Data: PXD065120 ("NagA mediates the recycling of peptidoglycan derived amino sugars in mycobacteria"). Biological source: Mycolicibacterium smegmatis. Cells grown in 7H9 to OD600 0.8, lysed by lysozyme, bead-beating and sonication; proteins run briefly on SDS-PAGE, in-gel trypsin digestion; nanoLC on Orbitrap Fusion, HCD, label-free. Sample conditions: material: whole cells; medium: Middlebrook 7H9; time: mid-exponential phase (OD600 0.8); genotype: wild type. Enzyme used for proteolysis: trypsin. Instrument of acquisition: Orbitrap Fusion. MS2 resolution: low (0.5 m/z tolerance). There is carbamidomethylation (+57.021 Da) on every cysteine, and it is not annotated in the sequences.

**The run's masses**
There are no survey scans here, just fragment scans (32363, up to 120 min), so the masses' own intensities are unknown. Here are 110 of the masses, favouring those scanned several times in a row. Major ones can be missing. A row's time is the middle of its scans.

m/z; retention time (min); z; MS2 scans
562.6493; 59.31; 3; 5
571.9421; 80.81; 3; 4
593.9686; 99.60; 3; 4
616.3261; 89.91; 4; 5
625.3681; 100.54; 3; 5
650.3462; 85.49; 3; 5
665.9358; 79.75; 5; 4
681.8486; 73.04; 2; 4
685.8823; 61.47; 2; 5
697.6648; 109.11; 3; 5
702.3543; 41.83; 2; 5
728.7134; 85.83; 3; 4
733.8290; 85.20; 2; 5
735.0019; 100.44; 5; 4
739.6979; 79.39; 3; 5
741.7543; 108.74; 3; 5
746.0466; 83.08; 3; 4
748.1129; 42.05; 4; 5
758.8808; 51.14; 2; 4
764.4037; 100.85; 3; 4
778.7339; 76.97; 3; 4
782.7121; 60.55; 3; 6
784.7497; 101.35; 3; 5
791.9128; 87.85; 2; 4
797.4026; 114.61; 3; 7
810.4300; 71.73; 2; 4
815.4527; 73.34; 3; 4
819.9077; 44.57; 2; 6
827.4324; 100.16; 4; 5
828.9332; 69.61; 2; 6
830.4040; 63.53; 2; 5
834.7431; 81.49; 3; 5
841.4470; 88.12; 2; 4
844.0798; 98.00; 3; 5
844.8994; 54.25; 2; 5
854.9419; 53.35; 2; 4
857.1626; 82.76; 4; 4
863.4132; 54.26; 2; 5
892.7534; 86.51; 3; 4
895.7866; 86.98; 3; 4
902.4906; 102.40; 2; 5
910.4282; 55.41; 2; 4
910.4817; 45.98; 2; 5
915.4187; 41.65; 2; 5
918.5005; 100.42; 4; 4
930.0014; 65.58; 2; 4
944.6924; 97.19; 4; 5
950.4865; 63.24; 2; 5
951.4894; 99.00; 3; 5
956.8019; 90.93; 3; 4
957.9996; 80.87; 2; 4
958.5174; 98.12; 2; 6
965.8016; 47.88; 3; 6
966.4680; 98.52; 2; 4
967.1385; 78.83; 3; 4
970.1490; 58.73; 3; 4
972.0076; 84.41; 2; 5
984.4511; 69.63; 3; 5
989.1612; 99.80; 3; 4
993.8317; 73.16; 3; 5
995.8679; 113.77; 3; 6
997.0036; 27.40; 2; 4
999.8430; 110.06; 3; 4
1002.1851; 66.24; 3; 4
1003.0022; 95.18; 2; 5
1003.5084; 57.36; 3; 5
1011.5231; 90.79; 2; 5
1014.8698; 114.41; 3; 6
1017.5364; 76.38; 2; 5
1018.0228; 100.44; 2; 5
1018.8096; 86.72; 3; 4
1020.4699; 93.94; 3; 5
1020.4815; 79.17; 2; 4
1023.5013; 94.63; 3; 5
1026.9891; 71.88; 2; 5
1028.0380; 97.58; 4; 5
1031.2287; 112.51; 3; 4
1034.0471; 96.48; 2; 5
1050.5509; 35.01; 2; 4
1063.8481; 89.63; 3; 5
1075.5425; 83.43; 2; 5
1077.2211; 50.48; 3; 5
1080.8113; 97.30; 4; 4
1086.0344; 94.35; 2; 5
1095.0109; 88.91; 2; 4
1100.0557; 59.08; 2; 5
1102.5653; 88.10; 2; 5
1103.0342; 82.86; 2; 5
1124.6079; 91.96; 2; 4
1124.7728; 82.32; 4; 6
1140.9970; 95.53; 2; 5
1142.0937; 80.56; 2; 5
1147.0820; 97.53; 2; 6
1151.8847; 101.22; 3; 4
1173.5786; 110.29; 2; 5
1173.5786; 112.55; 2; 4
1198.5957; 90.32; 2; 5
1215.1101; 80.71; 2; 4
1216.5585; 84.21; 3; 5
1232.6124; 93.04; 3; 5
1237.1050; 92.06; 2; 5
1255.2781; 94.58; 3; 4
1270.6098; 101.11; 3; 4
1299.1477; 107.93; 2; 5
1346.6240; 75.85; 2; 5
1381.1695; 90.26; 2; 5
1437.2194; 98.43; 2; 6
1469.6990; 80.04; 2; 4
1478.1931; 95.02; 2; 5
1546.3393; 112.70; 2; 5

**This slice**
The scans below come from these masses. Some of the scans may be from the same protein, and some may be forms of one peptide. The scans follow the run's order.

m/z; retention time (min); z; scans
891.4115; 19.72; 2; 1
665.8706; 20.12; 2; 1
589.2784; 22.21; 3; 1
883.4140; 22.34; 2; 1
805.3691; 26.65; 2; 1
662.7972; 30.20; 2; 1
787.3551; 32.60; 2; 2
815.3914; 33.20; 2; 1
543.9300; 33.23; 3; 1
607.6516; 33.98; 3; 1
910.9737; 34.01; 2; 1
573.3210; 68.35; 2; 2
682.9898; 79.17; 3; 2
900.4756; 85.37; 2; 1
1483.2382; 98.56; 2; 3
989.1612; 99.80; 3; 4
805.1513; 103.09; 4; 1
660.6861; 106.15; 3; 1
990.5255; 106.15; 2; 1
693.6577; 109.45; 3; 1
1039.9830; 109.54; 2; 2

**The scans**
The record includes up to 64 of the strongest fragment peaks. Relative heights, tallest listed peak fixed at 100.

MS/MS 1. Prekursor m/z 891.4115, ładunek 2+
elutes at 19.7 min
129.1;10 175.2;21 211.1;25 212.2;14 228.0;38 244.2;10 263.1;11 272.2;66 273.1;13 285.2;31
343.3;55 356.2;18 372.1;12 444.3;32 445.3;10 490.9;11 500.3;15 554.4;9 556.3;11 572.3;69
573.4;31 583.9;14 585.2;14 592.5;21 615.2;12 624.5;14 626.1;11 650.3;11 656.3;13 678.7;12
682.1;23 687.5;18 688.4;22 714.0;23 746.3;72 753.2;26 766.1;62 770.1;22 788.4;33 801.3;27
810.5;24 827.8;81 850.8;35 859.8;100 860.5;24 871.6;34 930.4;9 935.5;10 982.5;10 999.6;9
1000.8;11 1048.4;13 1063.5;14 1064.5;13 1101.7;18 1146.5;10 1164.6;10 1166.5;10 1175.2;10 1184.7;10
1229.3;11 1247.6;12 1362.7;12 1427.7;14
Candidate: VQGADM[+15.9949]TQM[+15.9949]TDKTAPR
ID confidence: confident
Alternatives: none found
Assignments:
- y1, 175.2
- b2-17, 211.1
- b2, 228.0
- y2, 272.2
- b3, 285.2
- y3, 343.3
- b4, 356.2
- y4, 444.3
- y4 iso1, 445.3
- y5-18, 554.4
- y5, 572.3
- y5 iso1, 573.4
- y11^2, 656.3
- y6, 687.5
- y12^2, 714.0
- y7, 788.4
- y8, 935.5
- y9, 1063.5
- y10, 1164.6

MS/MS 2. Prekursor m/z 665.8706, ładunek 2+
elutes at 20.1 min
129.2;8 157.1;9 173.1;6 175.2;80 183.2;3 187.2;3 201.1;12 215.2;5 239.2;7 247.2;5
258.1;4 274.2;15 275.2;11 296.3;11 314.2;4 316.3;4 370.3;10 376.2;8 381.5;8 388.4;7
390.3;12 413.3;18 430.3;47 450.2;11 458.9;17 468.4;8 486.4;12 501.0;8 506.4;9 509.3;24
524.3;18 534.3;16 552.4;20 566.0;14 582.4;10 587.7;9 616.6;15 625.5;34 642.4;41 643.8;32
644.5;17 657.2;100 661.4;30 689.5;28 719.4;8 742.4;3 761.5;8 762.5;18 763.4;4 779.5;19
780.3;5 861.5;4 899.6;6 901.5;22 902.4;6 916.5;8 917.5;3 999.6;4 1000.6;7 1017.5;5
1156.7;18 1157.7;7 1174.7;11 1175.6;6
Candidate: VTITHHPDVRR
ID confidence: confident
Alternatives: none found
Assignments:
- y1-18, 157.1
- a2, 173.1
- y1, 175.2
- b2-18, 183.2
- b2, 201.1
- b3-18, 296.3
- y6^2, 390.3
- y3-17, 413.3
- y3, 430.3
- y7^2, 458.9
- y8^2, 509.3
- a5, 524.3
- b5-18, 534.3
- b5, 552.4
- y9^2, 566.0
- y10^2, 616.6
- y5, 642.4
- precursor-18^2, 657.2
- a6, 661.4
- b6, 689.5
- y6-18, 761.5
- y6-17, 762.5
- y6-17 iso1, 763.4
- y6, 779.5
- y6 iso1, 780.3
- y7-17, 899.6
- b8, 901.5
- b8 iso1, 902.4
- y7, 916.5
- y7 iso1, 917.5
- y8-18, 999.6
- y8, 1017.5
- b10, 1156.7
- b10 iso1, 1157.7

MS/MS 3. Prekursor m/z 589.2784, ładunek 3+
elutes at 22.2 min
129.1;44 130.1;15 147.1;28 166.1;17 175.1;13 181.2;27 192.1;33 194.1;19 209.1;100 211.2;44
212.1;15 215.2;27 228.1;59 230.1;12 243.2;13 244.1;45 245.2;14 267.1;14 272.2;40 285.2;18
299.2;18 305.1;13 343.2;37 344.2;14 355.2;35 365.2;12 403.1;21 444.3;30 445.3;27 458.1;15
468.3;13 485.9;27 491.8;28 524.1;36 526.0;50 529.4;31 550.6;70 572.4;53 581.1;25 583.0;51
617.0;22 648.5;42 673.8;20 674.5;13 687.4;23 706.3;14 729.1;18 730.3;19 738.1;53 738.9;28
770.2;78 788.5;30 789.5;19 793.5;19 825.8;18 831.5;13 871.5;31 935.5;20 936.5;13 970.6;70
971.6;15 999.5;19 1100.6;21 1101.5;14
Relative to scan 1, the neutral mass is about 16.00 Da lighter. Recurring here: scan 1's y1, y2, y3, y4, y5, y6, y7 and y8. Shifted by that mass, divided by the ion's charge: that scan's y11^2 to 648.5.
Candidate: VQGADMTQM[+15.9949]TDKTAPR
ID confidence: confident
Alternatives: none found
Assignments:
- y1, 175.1
- b2-17, 211.2
- b2, 228.1
- b3-18, 267.1
- y2, 272.2
- b3, 285.2
- y3, 343.2
- y9^3, 355.2
- y4, 444.3
- y8^2, 468.3
- y5, 572.4
- y10^2, 583.0
- y11^2, 648.5
- y6, 687.4
- y14^2, 770.2
- y7, 788.5
- y7 iso1, 789.5
- b8, 831.5
- y8, 935.5
- y8 iso1, 936.5

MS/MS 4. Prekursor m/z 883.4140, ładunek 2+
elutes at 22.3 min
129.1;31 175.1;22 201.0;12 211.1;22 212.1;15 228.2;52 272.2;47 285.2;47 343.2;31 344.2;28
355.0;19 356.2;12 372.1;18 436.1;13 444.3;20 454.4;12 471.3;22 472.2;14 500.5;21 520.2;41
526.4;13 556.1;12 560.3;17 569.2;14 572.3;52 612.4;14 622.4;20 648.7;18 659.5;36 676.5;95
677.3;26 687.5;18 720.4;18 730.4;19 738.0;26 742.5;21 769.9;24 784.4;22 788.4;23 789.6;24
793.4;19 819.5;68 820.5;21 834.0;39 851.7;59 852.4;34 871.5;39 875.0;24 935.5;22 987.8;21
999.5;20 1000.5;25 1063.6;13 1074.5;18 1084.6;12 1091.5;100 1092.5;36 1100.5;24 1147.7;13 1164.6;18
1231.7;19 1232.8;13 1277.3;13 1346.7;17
Same neutral mass as scan 3, at another charge and at about the same time. Recurring here: that scan's y2, y3, y4, y5, y6, y7, y8 and y14^2.
Candidate: VQGADMTQM[+15.9949]TDKTAPR
ID confidence: confident
Alternatives: none found
Assignments:
- y1, 175.1
- b2-17, 211.1
- b2, 228.2
- y2, 272.2
- b3, 285.2
- y3, 343.2
- b4, 356.2
- y4, 444.3
- b5, 471.3
- y5, 572.3
- y6, 687.5
- y14^2, 769.9
- y7, 788.4
- y15^2, 834.0
- y8, 935.5
- y9, 1063.6
- y10, 1164.6

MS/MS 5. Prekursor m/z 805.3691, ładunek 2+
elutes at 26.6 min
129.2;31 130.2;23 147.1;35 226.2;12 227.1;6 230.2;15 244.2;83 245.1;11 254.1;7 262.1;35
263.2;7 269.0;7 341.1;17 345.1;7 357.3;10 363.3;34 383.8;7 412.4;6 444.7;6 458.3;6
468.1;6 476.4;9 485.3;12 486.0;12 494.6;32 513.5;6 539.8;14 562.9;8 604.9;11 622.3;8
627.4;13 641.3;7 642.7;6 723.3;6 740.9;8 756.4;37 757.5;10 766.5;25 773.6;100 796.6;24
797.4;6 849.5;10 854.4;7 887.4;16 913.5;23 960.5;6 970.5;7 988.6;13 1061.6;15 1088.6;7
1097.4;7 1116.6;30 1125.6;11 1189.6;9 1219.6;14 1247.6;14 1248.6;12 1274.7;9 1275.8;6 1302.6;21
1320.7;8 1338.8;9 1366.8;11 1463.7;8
Candidate: ERVQGADMTQMTDK
ID confidence: confident
Alternatives: none found
Assignments:
- y1-18, 129.2
- y1, 147.1
- y2-18, 244.2
- y2, 262.1
- y3-18, 345.1
- a3, 357.3
- y3, 363.3
- y8-18^2 or y4-18, 476.4
- a4 or y8^2, 485.3
- b4, 513.5
- y5, 622.3
- b6, 641.3
- y6, 723.3
- y13^2, 740.9
- b7, 756.4
- b7 iso1, 757.5
- precursor-18^2, 796.6
- y7, 854.4
- b8, 887.4
- a9, 960.5
- b9-18, 970.5
- b9, 988.6
- a10, 1088.6
- y10, 1097.4
- b10, 1116.6
- a11, 1219.6
- b11, 1247.6
- b11 iso1, 1248.6
- a12, 1320.7
- b13, 1463.7

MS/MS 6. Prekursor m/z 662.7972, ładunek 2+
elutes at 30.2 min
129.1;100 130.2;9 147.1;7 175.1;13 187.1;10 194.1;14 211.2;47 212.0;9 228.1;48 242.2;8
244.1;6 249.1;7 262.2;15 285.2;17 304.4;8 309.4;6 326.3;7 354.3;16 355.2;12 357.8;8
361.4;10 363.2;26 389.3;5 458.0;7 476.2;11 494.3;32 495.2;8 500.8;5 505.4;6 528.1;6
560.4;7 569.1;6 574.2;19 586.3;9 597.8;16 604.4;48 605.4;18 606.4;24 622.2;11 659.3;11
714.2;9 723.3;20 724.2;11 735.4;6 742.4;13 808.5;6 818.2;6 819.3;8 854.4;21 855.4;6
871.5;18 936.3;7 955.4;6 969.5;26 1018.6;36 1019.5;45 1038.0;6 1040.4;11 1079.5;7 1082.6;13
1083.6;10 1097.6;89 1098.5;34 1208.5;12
Relative to scan 5, the neutral mass is about 285.14 Da lighter. Recurring here: that scan's y1, y2, y3, y5, y6, y7 and y10. Moved by the same mass: scan 5's b4 to 228.1 (b2 here).
Candidate: VQGADMTQMTDK
ID confidence: confident
Alternatives: none found
Assignments:
- y1-18, 129.1
- y1, 147.1
- b2-17, 211.2
- b2, 228.1
- y2-18, 244.1
- y2, 262.2
- b3, 285.2
- y3, 363.2
- y4-18 or y8-18^2, 476.2
- y4, 494.3
- y4 iso1, 495.2
- y11-18^2 or y5-18, 604.4
- y5, 622.2
- y6, 723.3
- y6 iso1, 724.2
- y7, 854.4
- y7 iso1, 855.4
- y8, 969.5
- y9, 1040.4
- y10-18, 1079.5
- y10, 1097.6
- y10 iso1, 1098.5
- y11-17, 1208.5

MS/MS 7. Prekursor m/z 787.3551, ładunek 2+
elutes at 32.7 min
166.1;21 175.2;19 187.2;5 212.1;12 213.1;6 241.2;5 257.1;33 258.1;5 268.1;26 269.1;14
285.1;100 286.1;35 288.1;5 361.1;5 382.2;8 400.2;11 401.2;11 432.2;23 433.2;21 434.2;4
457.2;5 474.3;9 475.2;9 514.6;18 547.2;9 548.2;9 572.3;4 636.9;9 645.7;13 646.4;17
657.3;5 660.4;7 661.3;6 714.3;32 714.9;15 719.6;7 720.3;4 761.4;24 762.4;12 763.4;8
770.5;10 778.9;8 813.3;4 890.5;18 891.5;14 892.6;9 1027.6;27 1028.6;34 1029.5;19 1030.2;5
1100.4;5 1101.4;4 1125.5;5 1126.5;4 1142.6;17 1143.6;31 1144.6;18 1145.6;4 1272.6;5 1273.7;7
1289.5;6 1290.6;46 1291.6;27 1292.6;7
Candidate: FHFDHETGEIGER
ID confidence: confident
Alternatives: none found
Assignments:
- y1, 175.2
- a2, 257.1
- b2-17, 268.1
- b2, 285.1
- y3, 361.1
- b3, 432.2
- y4-17, 457.2
- y4, 474.3
- y9^2, 514.6
- b4, 547.2
- y6, 660.4
- y12^2, 714.3
- y7, 761.4
- y7 iso1, 762.4
- b6, 813.3
- y8, 890.5
- y9, 1027.6
- b9, 1100.4
- b9 iso1, 1101.4
- y10-17, 1125.5
- y10-17 iso1, 1126.5
- y10, 1142.6
- y11-17, 1272.6

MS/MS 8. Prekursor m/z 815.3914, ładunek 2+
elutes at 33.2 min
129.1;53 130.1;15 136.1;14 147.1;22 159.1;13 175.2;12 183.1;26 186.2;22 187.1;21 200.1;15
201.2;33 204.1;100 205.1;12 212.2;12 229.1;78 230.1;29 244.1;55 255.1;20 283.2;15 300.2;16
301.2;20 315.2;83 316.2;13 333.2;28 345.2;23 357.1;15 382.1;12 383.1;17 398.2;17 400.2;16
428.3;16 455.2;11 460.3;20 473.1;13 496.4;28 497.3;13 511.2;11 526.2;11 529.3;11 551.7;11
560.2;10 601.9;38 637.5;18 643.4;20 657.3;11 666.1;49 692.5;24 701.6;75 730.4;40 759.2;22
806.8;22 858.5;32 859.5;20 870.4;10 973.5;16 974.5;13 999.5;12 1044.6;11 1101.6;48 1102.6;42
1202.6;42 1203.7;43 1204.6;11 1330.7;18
Candidate: LDAGATGADKSFYEGK
ID confidence: confident
Alternatives: none found
Assignments:
- y1-18, 129.1
- imm. Y, 136.1
- y1, 147.1
- y2-18, 186.2
- a2, 201.2
- y2, 204.1
- b2, 229.1
- b3, 300.2
- y3-18, 315.2
- y3, 333.2
- b4, 357.1
- a5, 400.2
- b5, 428.3
- y4, 496.4
- b6-18, 511.2
- b6, 529.3
- y11^2, 601.9
- y12^2, 637.5
- y5, 643.4
- b8, 657.3
- y13^2, 666.1
- y14^2, 701.6
- y6, 730.4
- y7, 858.5
- y7 iso1, 859.5
- y8, 973.5
- y9, 1044.6
- y10, 1101.6
- y10 iso1, 1102.6
- y11, 1202.6
- y13, 1330.7

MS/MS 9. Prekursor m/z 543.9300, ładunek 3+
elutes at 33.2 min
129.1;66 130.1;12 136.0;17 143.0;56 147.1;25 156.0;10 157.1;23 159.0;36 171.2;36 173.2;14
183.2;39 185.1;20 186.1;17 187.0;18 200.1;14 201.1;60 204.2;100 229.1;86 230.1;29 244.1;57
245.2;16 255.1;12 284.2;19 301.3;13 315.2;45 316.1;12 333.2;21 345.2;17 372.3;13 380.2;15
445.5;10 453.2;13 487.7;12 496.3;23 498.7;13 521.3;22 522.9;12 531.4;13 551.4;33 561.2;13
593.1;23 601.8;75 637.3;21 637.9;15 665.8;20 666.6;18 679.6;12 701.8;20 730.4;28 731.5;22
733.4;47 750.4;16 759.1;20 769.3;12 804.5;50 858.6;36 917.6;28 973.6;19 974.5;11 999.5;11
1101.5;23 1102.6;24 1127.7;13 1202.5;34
The same neutral mass as scan 8, at another charge and at about the same time. Shared peaks include that scan's y4, y6, y7, y10, y11, y11^2, y12^2 and y13^2.
Candidate: LDAGATGADKSFYEGK
ID confidence: confident
Alternatives: none found
Assignments:
- y1-18, 129.1
- imm. Y, 136.0
- y1, 147.1
- a2, 201.1
- y2, 204.2
- b2, 229.1
- y3-18, 315.2
- y3, 333.2
- y4, 496.3
- y9^2, 522.9
- y10^2, 551.4
- y11^2, 601.8
- y12^2, 637.3
- y13^2, 665.8
- y6, 730.4
- b15-18^2, 733.4
- y15^2, 759.1
- y7, 858.6
- y10, 1101.5
- y11, 1202.5

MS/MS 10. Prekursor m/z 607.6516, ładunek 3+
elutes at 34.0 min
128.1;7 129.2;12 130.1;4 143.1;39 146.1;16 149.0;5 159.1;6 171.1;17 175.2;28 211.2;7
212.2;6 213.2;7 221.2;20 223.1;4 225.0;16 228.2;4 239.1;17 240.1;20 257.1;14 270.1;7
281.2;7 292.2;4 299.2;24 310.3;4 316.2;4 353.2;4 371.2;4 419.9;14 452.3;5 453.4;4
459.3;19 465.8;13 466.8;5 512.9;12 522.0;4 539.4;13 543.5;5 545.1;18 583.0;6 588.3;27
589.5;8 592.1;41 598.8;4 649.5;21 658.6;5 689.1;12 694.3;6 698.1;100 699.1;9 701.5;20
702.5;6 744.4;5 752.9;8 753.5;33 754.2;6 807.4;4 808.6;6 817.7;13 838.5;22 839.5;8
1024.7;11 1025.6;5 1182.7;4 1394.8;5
Candidate: AVQQPDGTWHIEGVKR
ID confidence: confident
Alternatives: none found
Assignments:
- a2, 143.1
- imm. W, 159.1
- b2, 171.1
- y1, 175.2
- b3-18, 281.2
- b3, 299.2
- y7^2, 419.9
- y4, 459.3
- y12^3, 465.8
- y8^2, 512.9
- y5, 588.3
- y5 iso1, 589.5
- y10^2, 592.1
- y11^2, 649.5
- y12^2, 698.1
- y6, 701.5
- y6 iso1, 702.5
- y13-18^2, 752.9
- y7, 838.5
- y7 iso1, 839.5
- y8, 1024.7
- y8 iso1, 1025.6
- y10, 1182.7
- y12, 1394.8

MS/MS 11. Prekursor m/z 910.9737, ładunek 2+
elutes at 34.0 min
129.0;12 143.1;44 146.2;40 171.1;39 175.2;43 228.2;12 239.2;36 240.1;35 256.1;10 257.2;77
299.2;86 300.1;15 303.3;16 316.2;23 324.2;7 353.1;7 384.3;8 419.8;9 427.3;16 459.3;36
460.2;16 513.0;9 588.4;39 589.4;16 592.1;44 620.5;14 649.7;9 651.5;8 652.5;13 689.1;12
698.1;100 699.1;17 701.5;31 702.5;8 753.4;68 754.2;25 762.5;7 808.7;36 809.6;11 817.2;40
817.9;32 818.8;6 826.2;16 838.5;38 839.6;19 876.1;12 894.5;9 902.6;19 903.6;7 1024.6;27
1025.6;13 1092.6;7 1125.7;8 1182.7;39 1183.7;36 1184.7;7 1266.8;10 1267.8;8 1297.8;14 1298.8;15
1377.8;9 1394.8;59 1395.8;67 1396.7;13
The same neutral mass as scan 10, at another charge and at about the same time. Shared peaks include that scan's y7, y8, y8^2, y10, y10^2, y11^2, y12 and y12^2.
Candidate: AVQQPDGTWHIEGVKR
ID confidence: confident
Alternatives: none found
Assignments:
- a2, 143.1
- b2, 171.1
- y1, 175.2
- b3, 299.2
- y2, 303.3
- y3-18, 384.3
- b4, 427.3
- y4, 459.3
- y8^2, 513.0
- y5, 588.4
- y5 iso1, 589.4
- y10^2, 592.1
- y11^2, 649.7
- y12-18^2, 689.1
- y12^2, 698.1
- y6, 701.5
- y6 iso1, 702.5
- y14^2, 826.2
- y7, 838.5
- y7 iso1, 839.6
- y8, 1024.6
- y8 iso1, 1025.6
- a10, 1092.6
- y9, 1125.7
- y10, 1182.7
- y10 iso1, 1183.7
- y11, 1297.8
- y12-17, 1377.8
- y12, 1394.8

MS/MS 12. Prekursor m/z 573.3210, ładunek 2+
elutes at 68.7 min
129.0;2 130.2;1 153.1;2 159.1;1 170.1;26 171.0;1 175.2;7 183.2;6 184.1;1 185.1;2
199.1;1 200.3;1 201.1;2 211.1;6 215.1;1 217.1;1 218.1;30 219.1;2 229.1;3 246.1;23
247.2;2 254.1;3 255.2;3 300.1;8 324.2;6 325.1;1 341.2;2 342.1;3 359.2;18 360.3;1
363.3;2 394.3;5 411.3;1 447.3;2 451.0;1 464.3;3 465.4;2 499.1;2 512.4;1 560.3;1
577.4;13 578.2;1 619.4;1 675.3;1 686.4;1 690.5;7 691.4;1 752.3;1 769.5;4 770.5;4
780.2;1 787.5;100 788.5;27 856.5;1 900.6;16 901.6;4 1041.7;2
Candidate: NMLPLLTSTR
ID confidence: confident
Alternatives: none found
Assignments:
- y1, 175.2
- a2, 218.1
- b2-17, 229.1
- b2, 246.1
- b3-17, 342.1
- b3, 359.2
- b3 iso1, 360.3
- y3, 363.3
- y7^2, 394.3
- y4, 464.3
- y5, 577.4
- y5 iso1, 578.2
- y6, 690.5
- y6 iso1, 691.4
- y7-18, 769.5
- y7-17, 770.5
- y7, 787.5
- y7 iso1, 788.5
- y8, 900.6
- y8 iso1, 901.6

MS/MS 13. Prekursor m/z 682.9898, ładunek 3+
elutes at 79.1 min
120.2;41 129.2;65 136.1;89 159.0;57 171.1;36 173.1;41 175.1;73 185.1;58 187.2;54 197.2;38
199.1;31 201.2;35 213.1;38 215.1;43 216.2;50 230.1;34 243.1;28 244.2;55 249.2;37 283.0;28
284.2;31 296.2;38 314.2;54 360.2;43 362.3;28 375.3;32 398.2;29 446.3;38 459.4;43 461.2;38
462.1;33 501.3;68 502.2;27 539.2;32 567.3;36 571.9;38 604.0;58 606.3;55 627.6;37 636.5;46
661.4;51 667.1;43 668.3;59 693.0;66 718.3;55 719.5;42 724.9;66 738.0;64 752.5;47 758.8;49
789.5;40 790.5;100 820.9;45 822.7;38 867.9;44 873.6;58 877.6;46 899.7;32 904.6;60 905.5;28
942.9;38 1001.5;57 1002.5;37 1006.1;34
Candidate: GWGATMVLTEPDAGSDVGAGR
ID confidence: confident
Alternatives: none found
Assignments:
- imm. W, 159.0
- y1, 175.1
- a2, 216.2
- b2, 244.2
- b3-18, 283.0
- y4, 360.2
- y5, 459.4
- y11^2, 501.3
- y7, 661.4
- y8, 718.3
- y9, 789.5
- y11, 1001.5
- y11 iso1, 1002.5

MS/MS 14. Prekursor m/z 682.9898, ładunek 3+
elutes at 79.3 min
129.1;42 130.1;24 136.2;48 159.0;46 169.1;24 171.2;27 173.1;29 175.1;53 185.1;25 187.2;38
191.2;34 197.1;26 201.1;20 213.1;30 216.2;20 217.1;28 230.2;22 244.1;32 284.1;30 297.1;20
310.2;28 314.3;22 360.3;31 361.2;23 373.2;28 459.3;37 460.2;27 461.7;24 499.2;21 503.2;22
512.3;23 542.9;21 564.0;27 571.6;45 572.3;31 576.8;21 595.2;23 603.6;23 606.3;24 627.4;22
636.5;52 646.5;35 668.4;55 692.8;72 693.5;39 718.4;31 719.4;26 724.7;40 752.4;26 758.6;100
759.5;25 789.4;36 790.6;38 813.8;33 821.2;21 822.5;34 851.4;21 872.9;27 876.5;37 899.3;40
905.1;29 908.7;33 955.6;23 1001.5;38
The same precursor as scan 13 and at about the same time. Recurring here: scan 13's b2, y1, y4, y5, y8, y9 and y11.
Candidate: GWGATMVLTEPDAGSDVGAGR
ID confidence: probable
Alternatives: none found
Assignments:
- imm. W, 159.0
- y1, 175.1
- a2, 216.2
- y5^2, 230.2
- b2, 244.1
- y4, 360.3
- y5, 459.3
- b11^2, 572.3
- y8, 718.4
- y9, 789.4
- b18^2, 872.9
- b19^2, 908.7
- y11, 1001.5

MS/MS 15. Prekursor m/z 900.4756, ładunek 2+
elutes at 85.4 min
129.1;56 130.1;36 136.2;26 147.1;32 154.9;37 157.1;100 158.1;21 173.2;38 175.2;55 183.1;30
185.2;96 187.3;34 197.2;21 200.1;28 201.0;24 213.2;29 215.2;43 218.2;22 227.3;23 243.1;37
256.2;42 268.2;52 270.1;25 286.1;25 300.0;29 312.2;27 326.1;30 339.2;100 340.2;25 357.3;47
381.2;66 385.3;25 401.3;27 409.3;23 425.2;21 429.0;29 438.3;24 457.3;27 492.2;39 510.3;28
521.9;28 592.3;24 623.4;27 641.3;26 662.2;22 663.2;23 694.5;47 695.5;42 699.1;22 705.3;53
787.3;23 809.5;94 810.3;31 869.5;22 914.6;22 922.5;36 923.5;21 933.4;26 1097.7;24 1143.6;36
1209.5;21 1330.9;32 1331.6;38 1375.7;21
Candidate: AIATLSTGYLN[+0.9840]ALEYAK
ID confidence: confident
Alternatives: none found
Assignments:
- y1-18, 129.1
- imm. Y, 136.2
- y1, 147.1
- a2, 157.1
- b2, 185.2
- y2-18, 200.1
- y2, 218.2
- b3, 256.2
- b4-18, 339.2
- b4, 357.3
- y3, 381.2
- y4, 510.3
- y5, 623.4
- y6, 694.5
- y7, 809.5
- y7 iso1, 810.3
- y8, 922.5
- y8 iso1, 923.5
- y12, 1330.9

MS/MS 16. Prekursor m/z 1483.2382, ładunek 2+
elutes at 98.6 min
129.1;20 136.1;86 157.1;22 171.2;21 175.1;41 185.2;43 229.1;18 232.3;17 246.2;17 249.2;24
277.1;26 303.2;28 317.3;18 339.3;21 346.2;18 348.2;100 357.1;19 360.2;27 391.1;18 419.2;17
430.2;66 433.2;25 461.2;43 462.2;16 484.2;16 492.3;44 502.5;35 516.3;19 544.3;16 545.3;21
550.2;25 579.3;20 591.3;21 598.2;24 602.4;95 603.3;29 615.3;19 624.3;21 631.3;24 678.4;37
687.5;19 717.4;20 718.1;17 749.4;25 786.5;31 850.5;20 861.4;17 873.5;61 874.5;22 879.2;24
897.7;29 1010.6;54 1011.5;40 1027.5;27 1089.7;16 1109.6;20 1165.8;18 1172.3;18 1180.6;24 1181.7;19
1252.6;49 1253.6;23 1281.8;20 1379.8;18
Candidate: AIYLYTATFQDAEVAQAVHGVDGDLAAR
ID confidence: confident
Alternatives: none found
Assignments:
- imm. Y, 136.1
- y1-18 or a2, 157.1
- y1, 175.1
- b2, 185.2
- y2-17, 229.1
- y2, 246.2
- y3, 317.3
- b3, 348.2
- y4, 430.2
- b4, 461.2
- b4 iso1, 462.2
- y5, 545.3
- y6, 602.4
- y6 iso1, 603.3
- b5, 624.3
- y7, 717.4
- y9, 873.5
- y9 iso1, 874.5
- y18^2, 897.7
- y10, 1010.6
- y10 iso1, 1011.5
- y11, 1109.6
- y12, 1180.6
- y12 iso1, 1181.7
- y14, 1379.8

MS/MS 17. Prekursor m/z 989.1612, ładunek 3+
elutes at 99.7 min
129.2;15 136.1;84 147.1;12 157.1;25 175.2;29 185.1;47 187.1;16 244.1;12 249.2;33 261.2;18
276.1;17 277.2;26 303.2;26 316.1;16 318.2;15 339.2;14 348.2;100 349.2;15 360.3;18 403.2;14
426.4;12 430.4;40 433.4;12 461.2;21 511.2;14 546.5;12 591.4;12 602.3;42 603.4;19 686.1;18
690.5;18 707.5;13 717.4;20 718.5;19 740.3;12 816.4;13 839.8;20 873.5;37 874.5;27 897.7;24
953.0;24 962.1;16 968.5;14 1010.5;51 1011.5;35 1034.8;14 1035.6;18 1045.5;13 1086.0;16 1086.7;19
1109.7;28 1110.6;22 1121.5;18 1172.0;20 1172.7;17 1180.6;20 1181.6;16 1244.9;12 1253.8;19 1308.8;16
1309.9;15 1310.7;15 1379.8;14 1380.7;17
Same neutral mass as scan 16, in a different charge state. Recurring here: that scan's y6, y7, y9, y10, y11, y12, y14 and y18^2.
Candidate: AIYLYTATFQDAEVAQAVHGVDGDLAAR
ID confidence: confident
Alternatives: none found
Assignments:
- imm. Y, 136.1
- a2 or y1-18, 157.1
- y1, 175.2
- b2, 185.1
- b3, 348.2
- y4, 430.4
- a4, 433.4
- b4, 461.2
- y6, 602.3
- y6 iso1, 603.4
- y14^2 or y20^3, 690.5
- b6-18, 707.5
- y7, 717.4
- y8, 816.4
- y17^2, 839.8
- y9, 873.5
- y18^2, 897.7
- y10, 1010.5
- y10 iso1, 1011.5
- y11, 1109.7
- y11 iso1, 1110.6
- y22^2, 1121.5
- b10, 1172.7
- y12, 1180.6
- y12 iso1, 1181.6
- y13, 1308.8
- y14, 1379.8

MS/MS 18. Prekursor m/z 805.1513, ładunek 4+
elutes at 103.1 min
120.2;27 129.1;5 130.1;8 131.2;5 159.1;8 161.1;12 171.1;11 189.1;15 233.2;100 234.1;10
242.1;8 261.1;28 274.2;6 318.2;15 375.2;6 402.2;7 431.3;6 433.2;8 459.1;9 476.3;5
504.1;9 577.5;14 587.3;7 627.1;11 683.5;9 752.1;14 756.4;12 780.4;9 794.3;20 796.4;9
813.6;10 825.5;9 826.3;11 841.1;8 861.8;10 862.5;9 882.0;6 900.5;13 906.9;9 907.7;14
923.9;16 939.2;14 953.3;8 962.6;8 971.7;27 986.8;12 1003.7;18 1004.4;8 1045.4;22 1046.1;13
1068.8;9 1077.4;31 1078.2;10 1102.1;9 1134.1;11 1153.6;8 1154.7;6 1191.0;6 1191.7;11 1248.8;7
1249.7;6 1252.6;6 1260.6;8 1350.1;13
Candidate: FITSADSDDLFENIM[+15.9949]HLVLARPEGAGPGTK
ID confidence: confident
Alternatives: none found
Assignments:
- y1-18, 129.1
- y1-17, 130.1
- a2, 233.2
- b2, 261.1
- y4, 402.2
- b4-18, 431.3
- y5, 459.1
- y12^2, 577.5
- y7, 587.3
- y13^2, 627.1
- y14^2, 683.5
- y15^2, 752.1
- y21^3, 756.4
- y9-17, 796.4
- y9, 813.6
- y16^2, 825.5
- y17^2, 882.0
- y25^3, 900.5
- y26^3, 923.9
- y18^2, 939.2
- y28^3, 986.8
- y19^2, 1003.7
- y20^2, 1077.4
- y21^2, 1134.1
- y12, 1153.6
- y12 iso1, 1154.7
- y22^2, 1191.0
- y23^2, 1248.8
- y13, 1252.6
- y25^2, 1350.1

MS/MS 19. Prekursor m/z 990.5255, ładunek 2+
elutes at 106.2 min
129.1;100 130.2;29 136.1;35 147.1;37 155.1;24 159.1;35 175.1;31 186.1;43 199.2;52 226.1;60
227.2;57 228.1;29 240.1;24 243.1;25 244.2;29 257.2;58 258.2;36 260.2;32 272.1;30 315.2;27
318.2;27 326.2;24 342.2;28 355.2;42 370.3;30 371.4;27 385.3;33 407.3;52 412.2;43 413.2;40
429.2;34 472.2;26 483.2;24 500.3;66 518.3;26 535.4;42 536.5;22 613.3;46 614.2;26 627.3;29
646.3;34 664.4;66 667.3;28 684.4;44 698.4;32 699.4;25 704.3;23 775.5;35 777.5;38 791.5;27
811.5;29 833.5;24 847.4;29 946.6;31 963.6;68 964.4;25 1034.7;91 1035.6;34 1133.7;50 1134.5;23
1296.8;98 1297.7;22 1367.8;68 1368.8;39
Candidate: DKGQALAYVAGEIEQFIK
ID confidence: confident
Alternatives: none found
Assignments:
- y1-18, 129.1
- imm. Y, 136.1
- y1, 147.1
- b2-18, 226.1
- y2-17, 243.1
- b2, 244.2
- y2, 260.2
- y3, 407.3
- b4-17, 412.2
- b4, 429.2
- a5, 472.2
- b5-17, 483.2
- b5, 500.3
- y4, 535.4
- b6, 613.3
- y5, 664.4
- b7-17, 667.3
- b7, 684.4
- y6, 777.5
- b8, 847.4
- b9, 946.6
- y8, 963.6
- y8 iso1, 964.4
- y9, 1034.7
- y9 iso1, 1035.6
- y10, 1133.7
- y10 iso1, 1134.5
- y11, 1296.8
- y11 iso1, 1297.7
- y12, 1367.8
- y12 iso1, 1368.8

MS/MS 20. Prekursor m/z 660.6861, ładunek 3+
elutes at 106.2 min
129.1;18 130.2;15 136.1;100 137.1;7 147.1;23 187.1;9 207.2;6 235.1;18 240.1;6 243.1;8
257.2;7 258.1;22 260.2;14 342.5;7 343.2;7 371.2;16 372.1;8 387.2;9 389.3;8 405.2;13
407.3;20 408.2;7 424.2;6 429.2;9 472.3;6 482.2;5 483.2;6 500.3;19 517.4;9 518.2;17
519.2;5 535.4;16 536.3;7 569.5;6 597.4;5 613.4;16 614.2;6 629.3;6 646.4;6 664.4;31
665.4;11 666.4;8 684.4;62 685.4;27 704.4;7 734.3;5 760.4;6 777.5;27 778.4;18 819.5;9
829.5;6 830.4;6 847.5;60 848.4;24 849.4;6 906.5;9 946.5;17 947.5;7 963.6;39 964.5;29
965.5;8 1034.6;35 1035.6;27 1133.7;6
The same neutral mass as scan 19, at another charge and at about the same time. Recurring here: that scan's y2, y3, y4, y5, y6, y8, y9 and y10.
Candidate: DKGQALAYVAGEIEQFIK
ID confidence: confident
Alternatives: none found
Assignments:
- y1-18, 129.1
- imm. Y, 136.1
- y1, 147.1
- y2-17, 243.1
- y2, 260.2
- y3-18 or y6^2, 389.3
- y3, 407.3
- y3 iso1, 408.2
- b8^2, 424.2
- b4, 429.2
- a5, 472.3
- b5-17, 483.2
- b5, 500.3
- y4-18, 517.4
- y9^2 or y4-17, 518.2
- y4, 535.4
- y4 iso1, 536.3
- b6, 613.4
- b6 iso1, 614.2
- y5-18, 646.4
- y5, 664.4
- y5 iso1, 665.4
- b7 or y12^2, 684.4
- y6-17, 760.4
- y6, 777.5
- b8-18, 829.5
- b8-17, 830.4
- b8, 847.5
- b8 iso1, 848.4
- y7, 906.5
- b9, 946.5
- b9 iso1, 947.5
- y8, 963.6
- y8 iso1, 964.5
- y9, 1034.6
- y9 iso1, 1035.6
- y10, 1133.7

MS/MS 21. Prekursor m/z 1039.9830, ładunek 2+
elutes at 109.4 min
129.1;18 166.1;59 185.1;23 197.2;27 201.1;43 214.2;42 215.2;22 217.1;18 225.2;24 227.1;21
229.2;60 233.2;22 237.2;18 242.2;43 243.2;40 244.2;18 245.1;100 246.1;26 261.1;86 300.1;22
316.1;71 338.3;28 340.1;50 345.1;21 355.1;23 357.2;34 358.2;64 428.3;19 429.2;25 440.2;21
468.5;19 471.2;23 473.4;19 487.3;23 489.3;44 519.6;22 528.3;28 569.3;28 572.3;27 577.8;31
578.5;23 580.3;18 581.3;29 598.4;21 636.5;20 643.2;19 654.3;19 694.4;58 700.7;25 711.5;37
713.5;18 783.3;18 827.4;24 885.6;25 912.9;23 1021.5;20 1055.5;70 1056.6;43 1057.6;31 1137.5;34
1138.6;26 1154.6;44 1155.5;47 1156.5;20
Candidate: QIIENLDNDVMELDEAAF
ID confidence: probable
Alternatives: none found
Assignments:
- y1, 166.1
- a2, 214.2
- b2-17, 225.2
- y2, 237.2
- b2, 242.2
- b3-17, 338.3
- b5-18, 580.3
- b5-17, 581.3
- b5, 598.4
- b6-17, 694.4
- b6, 711.5
- b9, 1055.5
- b9 iso1, 1056.6
- b10, 1154.6

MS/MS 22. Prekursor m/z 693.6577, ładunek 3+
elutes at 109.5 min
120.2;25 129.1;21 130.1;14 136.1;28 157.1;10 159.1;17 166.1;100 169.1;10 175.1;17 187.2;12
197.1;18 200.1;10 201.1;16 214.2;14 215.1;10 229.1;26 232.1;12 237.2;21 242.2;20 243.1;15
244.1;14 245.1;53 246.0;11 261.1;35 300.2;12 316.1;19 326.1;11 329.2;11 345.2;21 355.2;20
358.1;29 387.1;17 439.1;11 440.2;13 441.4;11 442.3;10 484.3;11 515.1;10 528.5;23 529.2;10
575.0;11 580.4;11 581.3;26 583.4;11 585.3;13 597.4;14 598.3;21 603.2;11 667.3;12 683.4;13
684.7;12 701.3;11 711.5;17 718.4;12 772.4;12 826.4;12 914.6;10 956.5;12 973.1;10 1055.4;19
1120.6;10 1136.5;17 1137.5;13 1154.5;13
The same neutral mass as scan 21, in a different charge state and at about the same time. Recurring here: scan 21's b2, b5, b6, b9, b10, y1 and y2.
Candidate: QIIENLDNDVMELDEAAF
ID confidence: confident
Alternatives: none found
Assignments:
- imm. F, 120.2
- y1, 166.1
- a2, 214.2
- y2, 237.2
- b2, 242.2
- b3, 355.2
- b4, 484.3
- b9^2, 528.5
- b5-17, 581.3
- b5, 598.3
- b6, 711.5
- b7, 826.4
- b9, 1055.4
- b10, 1154.5

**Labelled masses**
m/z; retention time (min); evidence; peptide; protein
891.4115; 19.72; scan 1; VQGADM[+15.9949]TQM[+15.9949]TDKTAPR; fadE5
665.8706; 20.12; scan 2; VTITHHPDVRR; fadE5
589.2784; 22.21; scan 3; VQGADMTQM[+15.9949]TDKTAPR; fadE5
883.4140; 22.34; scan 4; VQGADMTQM[+15.9949]TDKTAPR; fadE5
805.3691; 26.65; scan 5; ERVQGADMTQMTDK; fadE5
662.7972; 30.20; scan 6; VQGADMTQMTDK; fadE5
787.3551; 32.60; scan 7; FHFDHETGEIGER; fadE5
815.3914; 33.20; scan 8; LDAGATGADKSFYEGK; fadE5
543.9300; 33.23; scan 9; LDAGATGADKSFYEGK; fadE5
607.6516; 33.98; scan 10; AVQQPDGTWHIEGVKR; fadE5
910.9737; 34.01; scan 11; AVQQPDGTWHIEGVKR; fadE5
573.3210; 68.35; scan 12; NMLPLLTSTR; fadE5
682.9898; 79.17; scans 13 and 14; GWGATMVLTEPDAGSDVGAGR; fadE5
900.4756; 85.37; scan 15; AIATLSTGYLN[+0.9840]ALEYAK; fadE5
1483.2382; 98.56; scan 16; AIYLYTATFQDAEVAQAVHGVDGDLAAR; fadE5
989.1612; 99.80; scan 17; AIYLYTATFQDAEVAQAVHGVDGDLAAR; fadE5
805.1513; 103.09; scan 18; FITSADSDDLFENIM[+15.9949]HLVLARPEGAGPGTK; fadE5
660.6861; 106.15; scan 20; DKGQALAYVAGEIEQFIK; fadE5
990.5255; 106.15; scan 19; DKGQALAYVAGEIEQFIK; fadE5
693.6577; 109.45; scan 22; QIIENLDNDVMELDEAAF; fadE5
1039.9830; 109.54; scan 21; QIIENLDNDVMELDEAAF; fadE5

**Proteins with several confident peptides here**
- Scans 1, 2, 3, 4, 5, 6, 7, 8, 9, 10, 11, 12, 13, 14, 15, 16, 17, 18, 19, 20, 21 and 22: 14 peptides of Broad-specificity linear acyl-CoA dehydrogenase FadE5 (fadE5, Q3L887). These scans cover residues 157-177, 180-225, 235-247, 308-353, 367-394, 465-482, 559-574 and 584-611 of its 611 residues.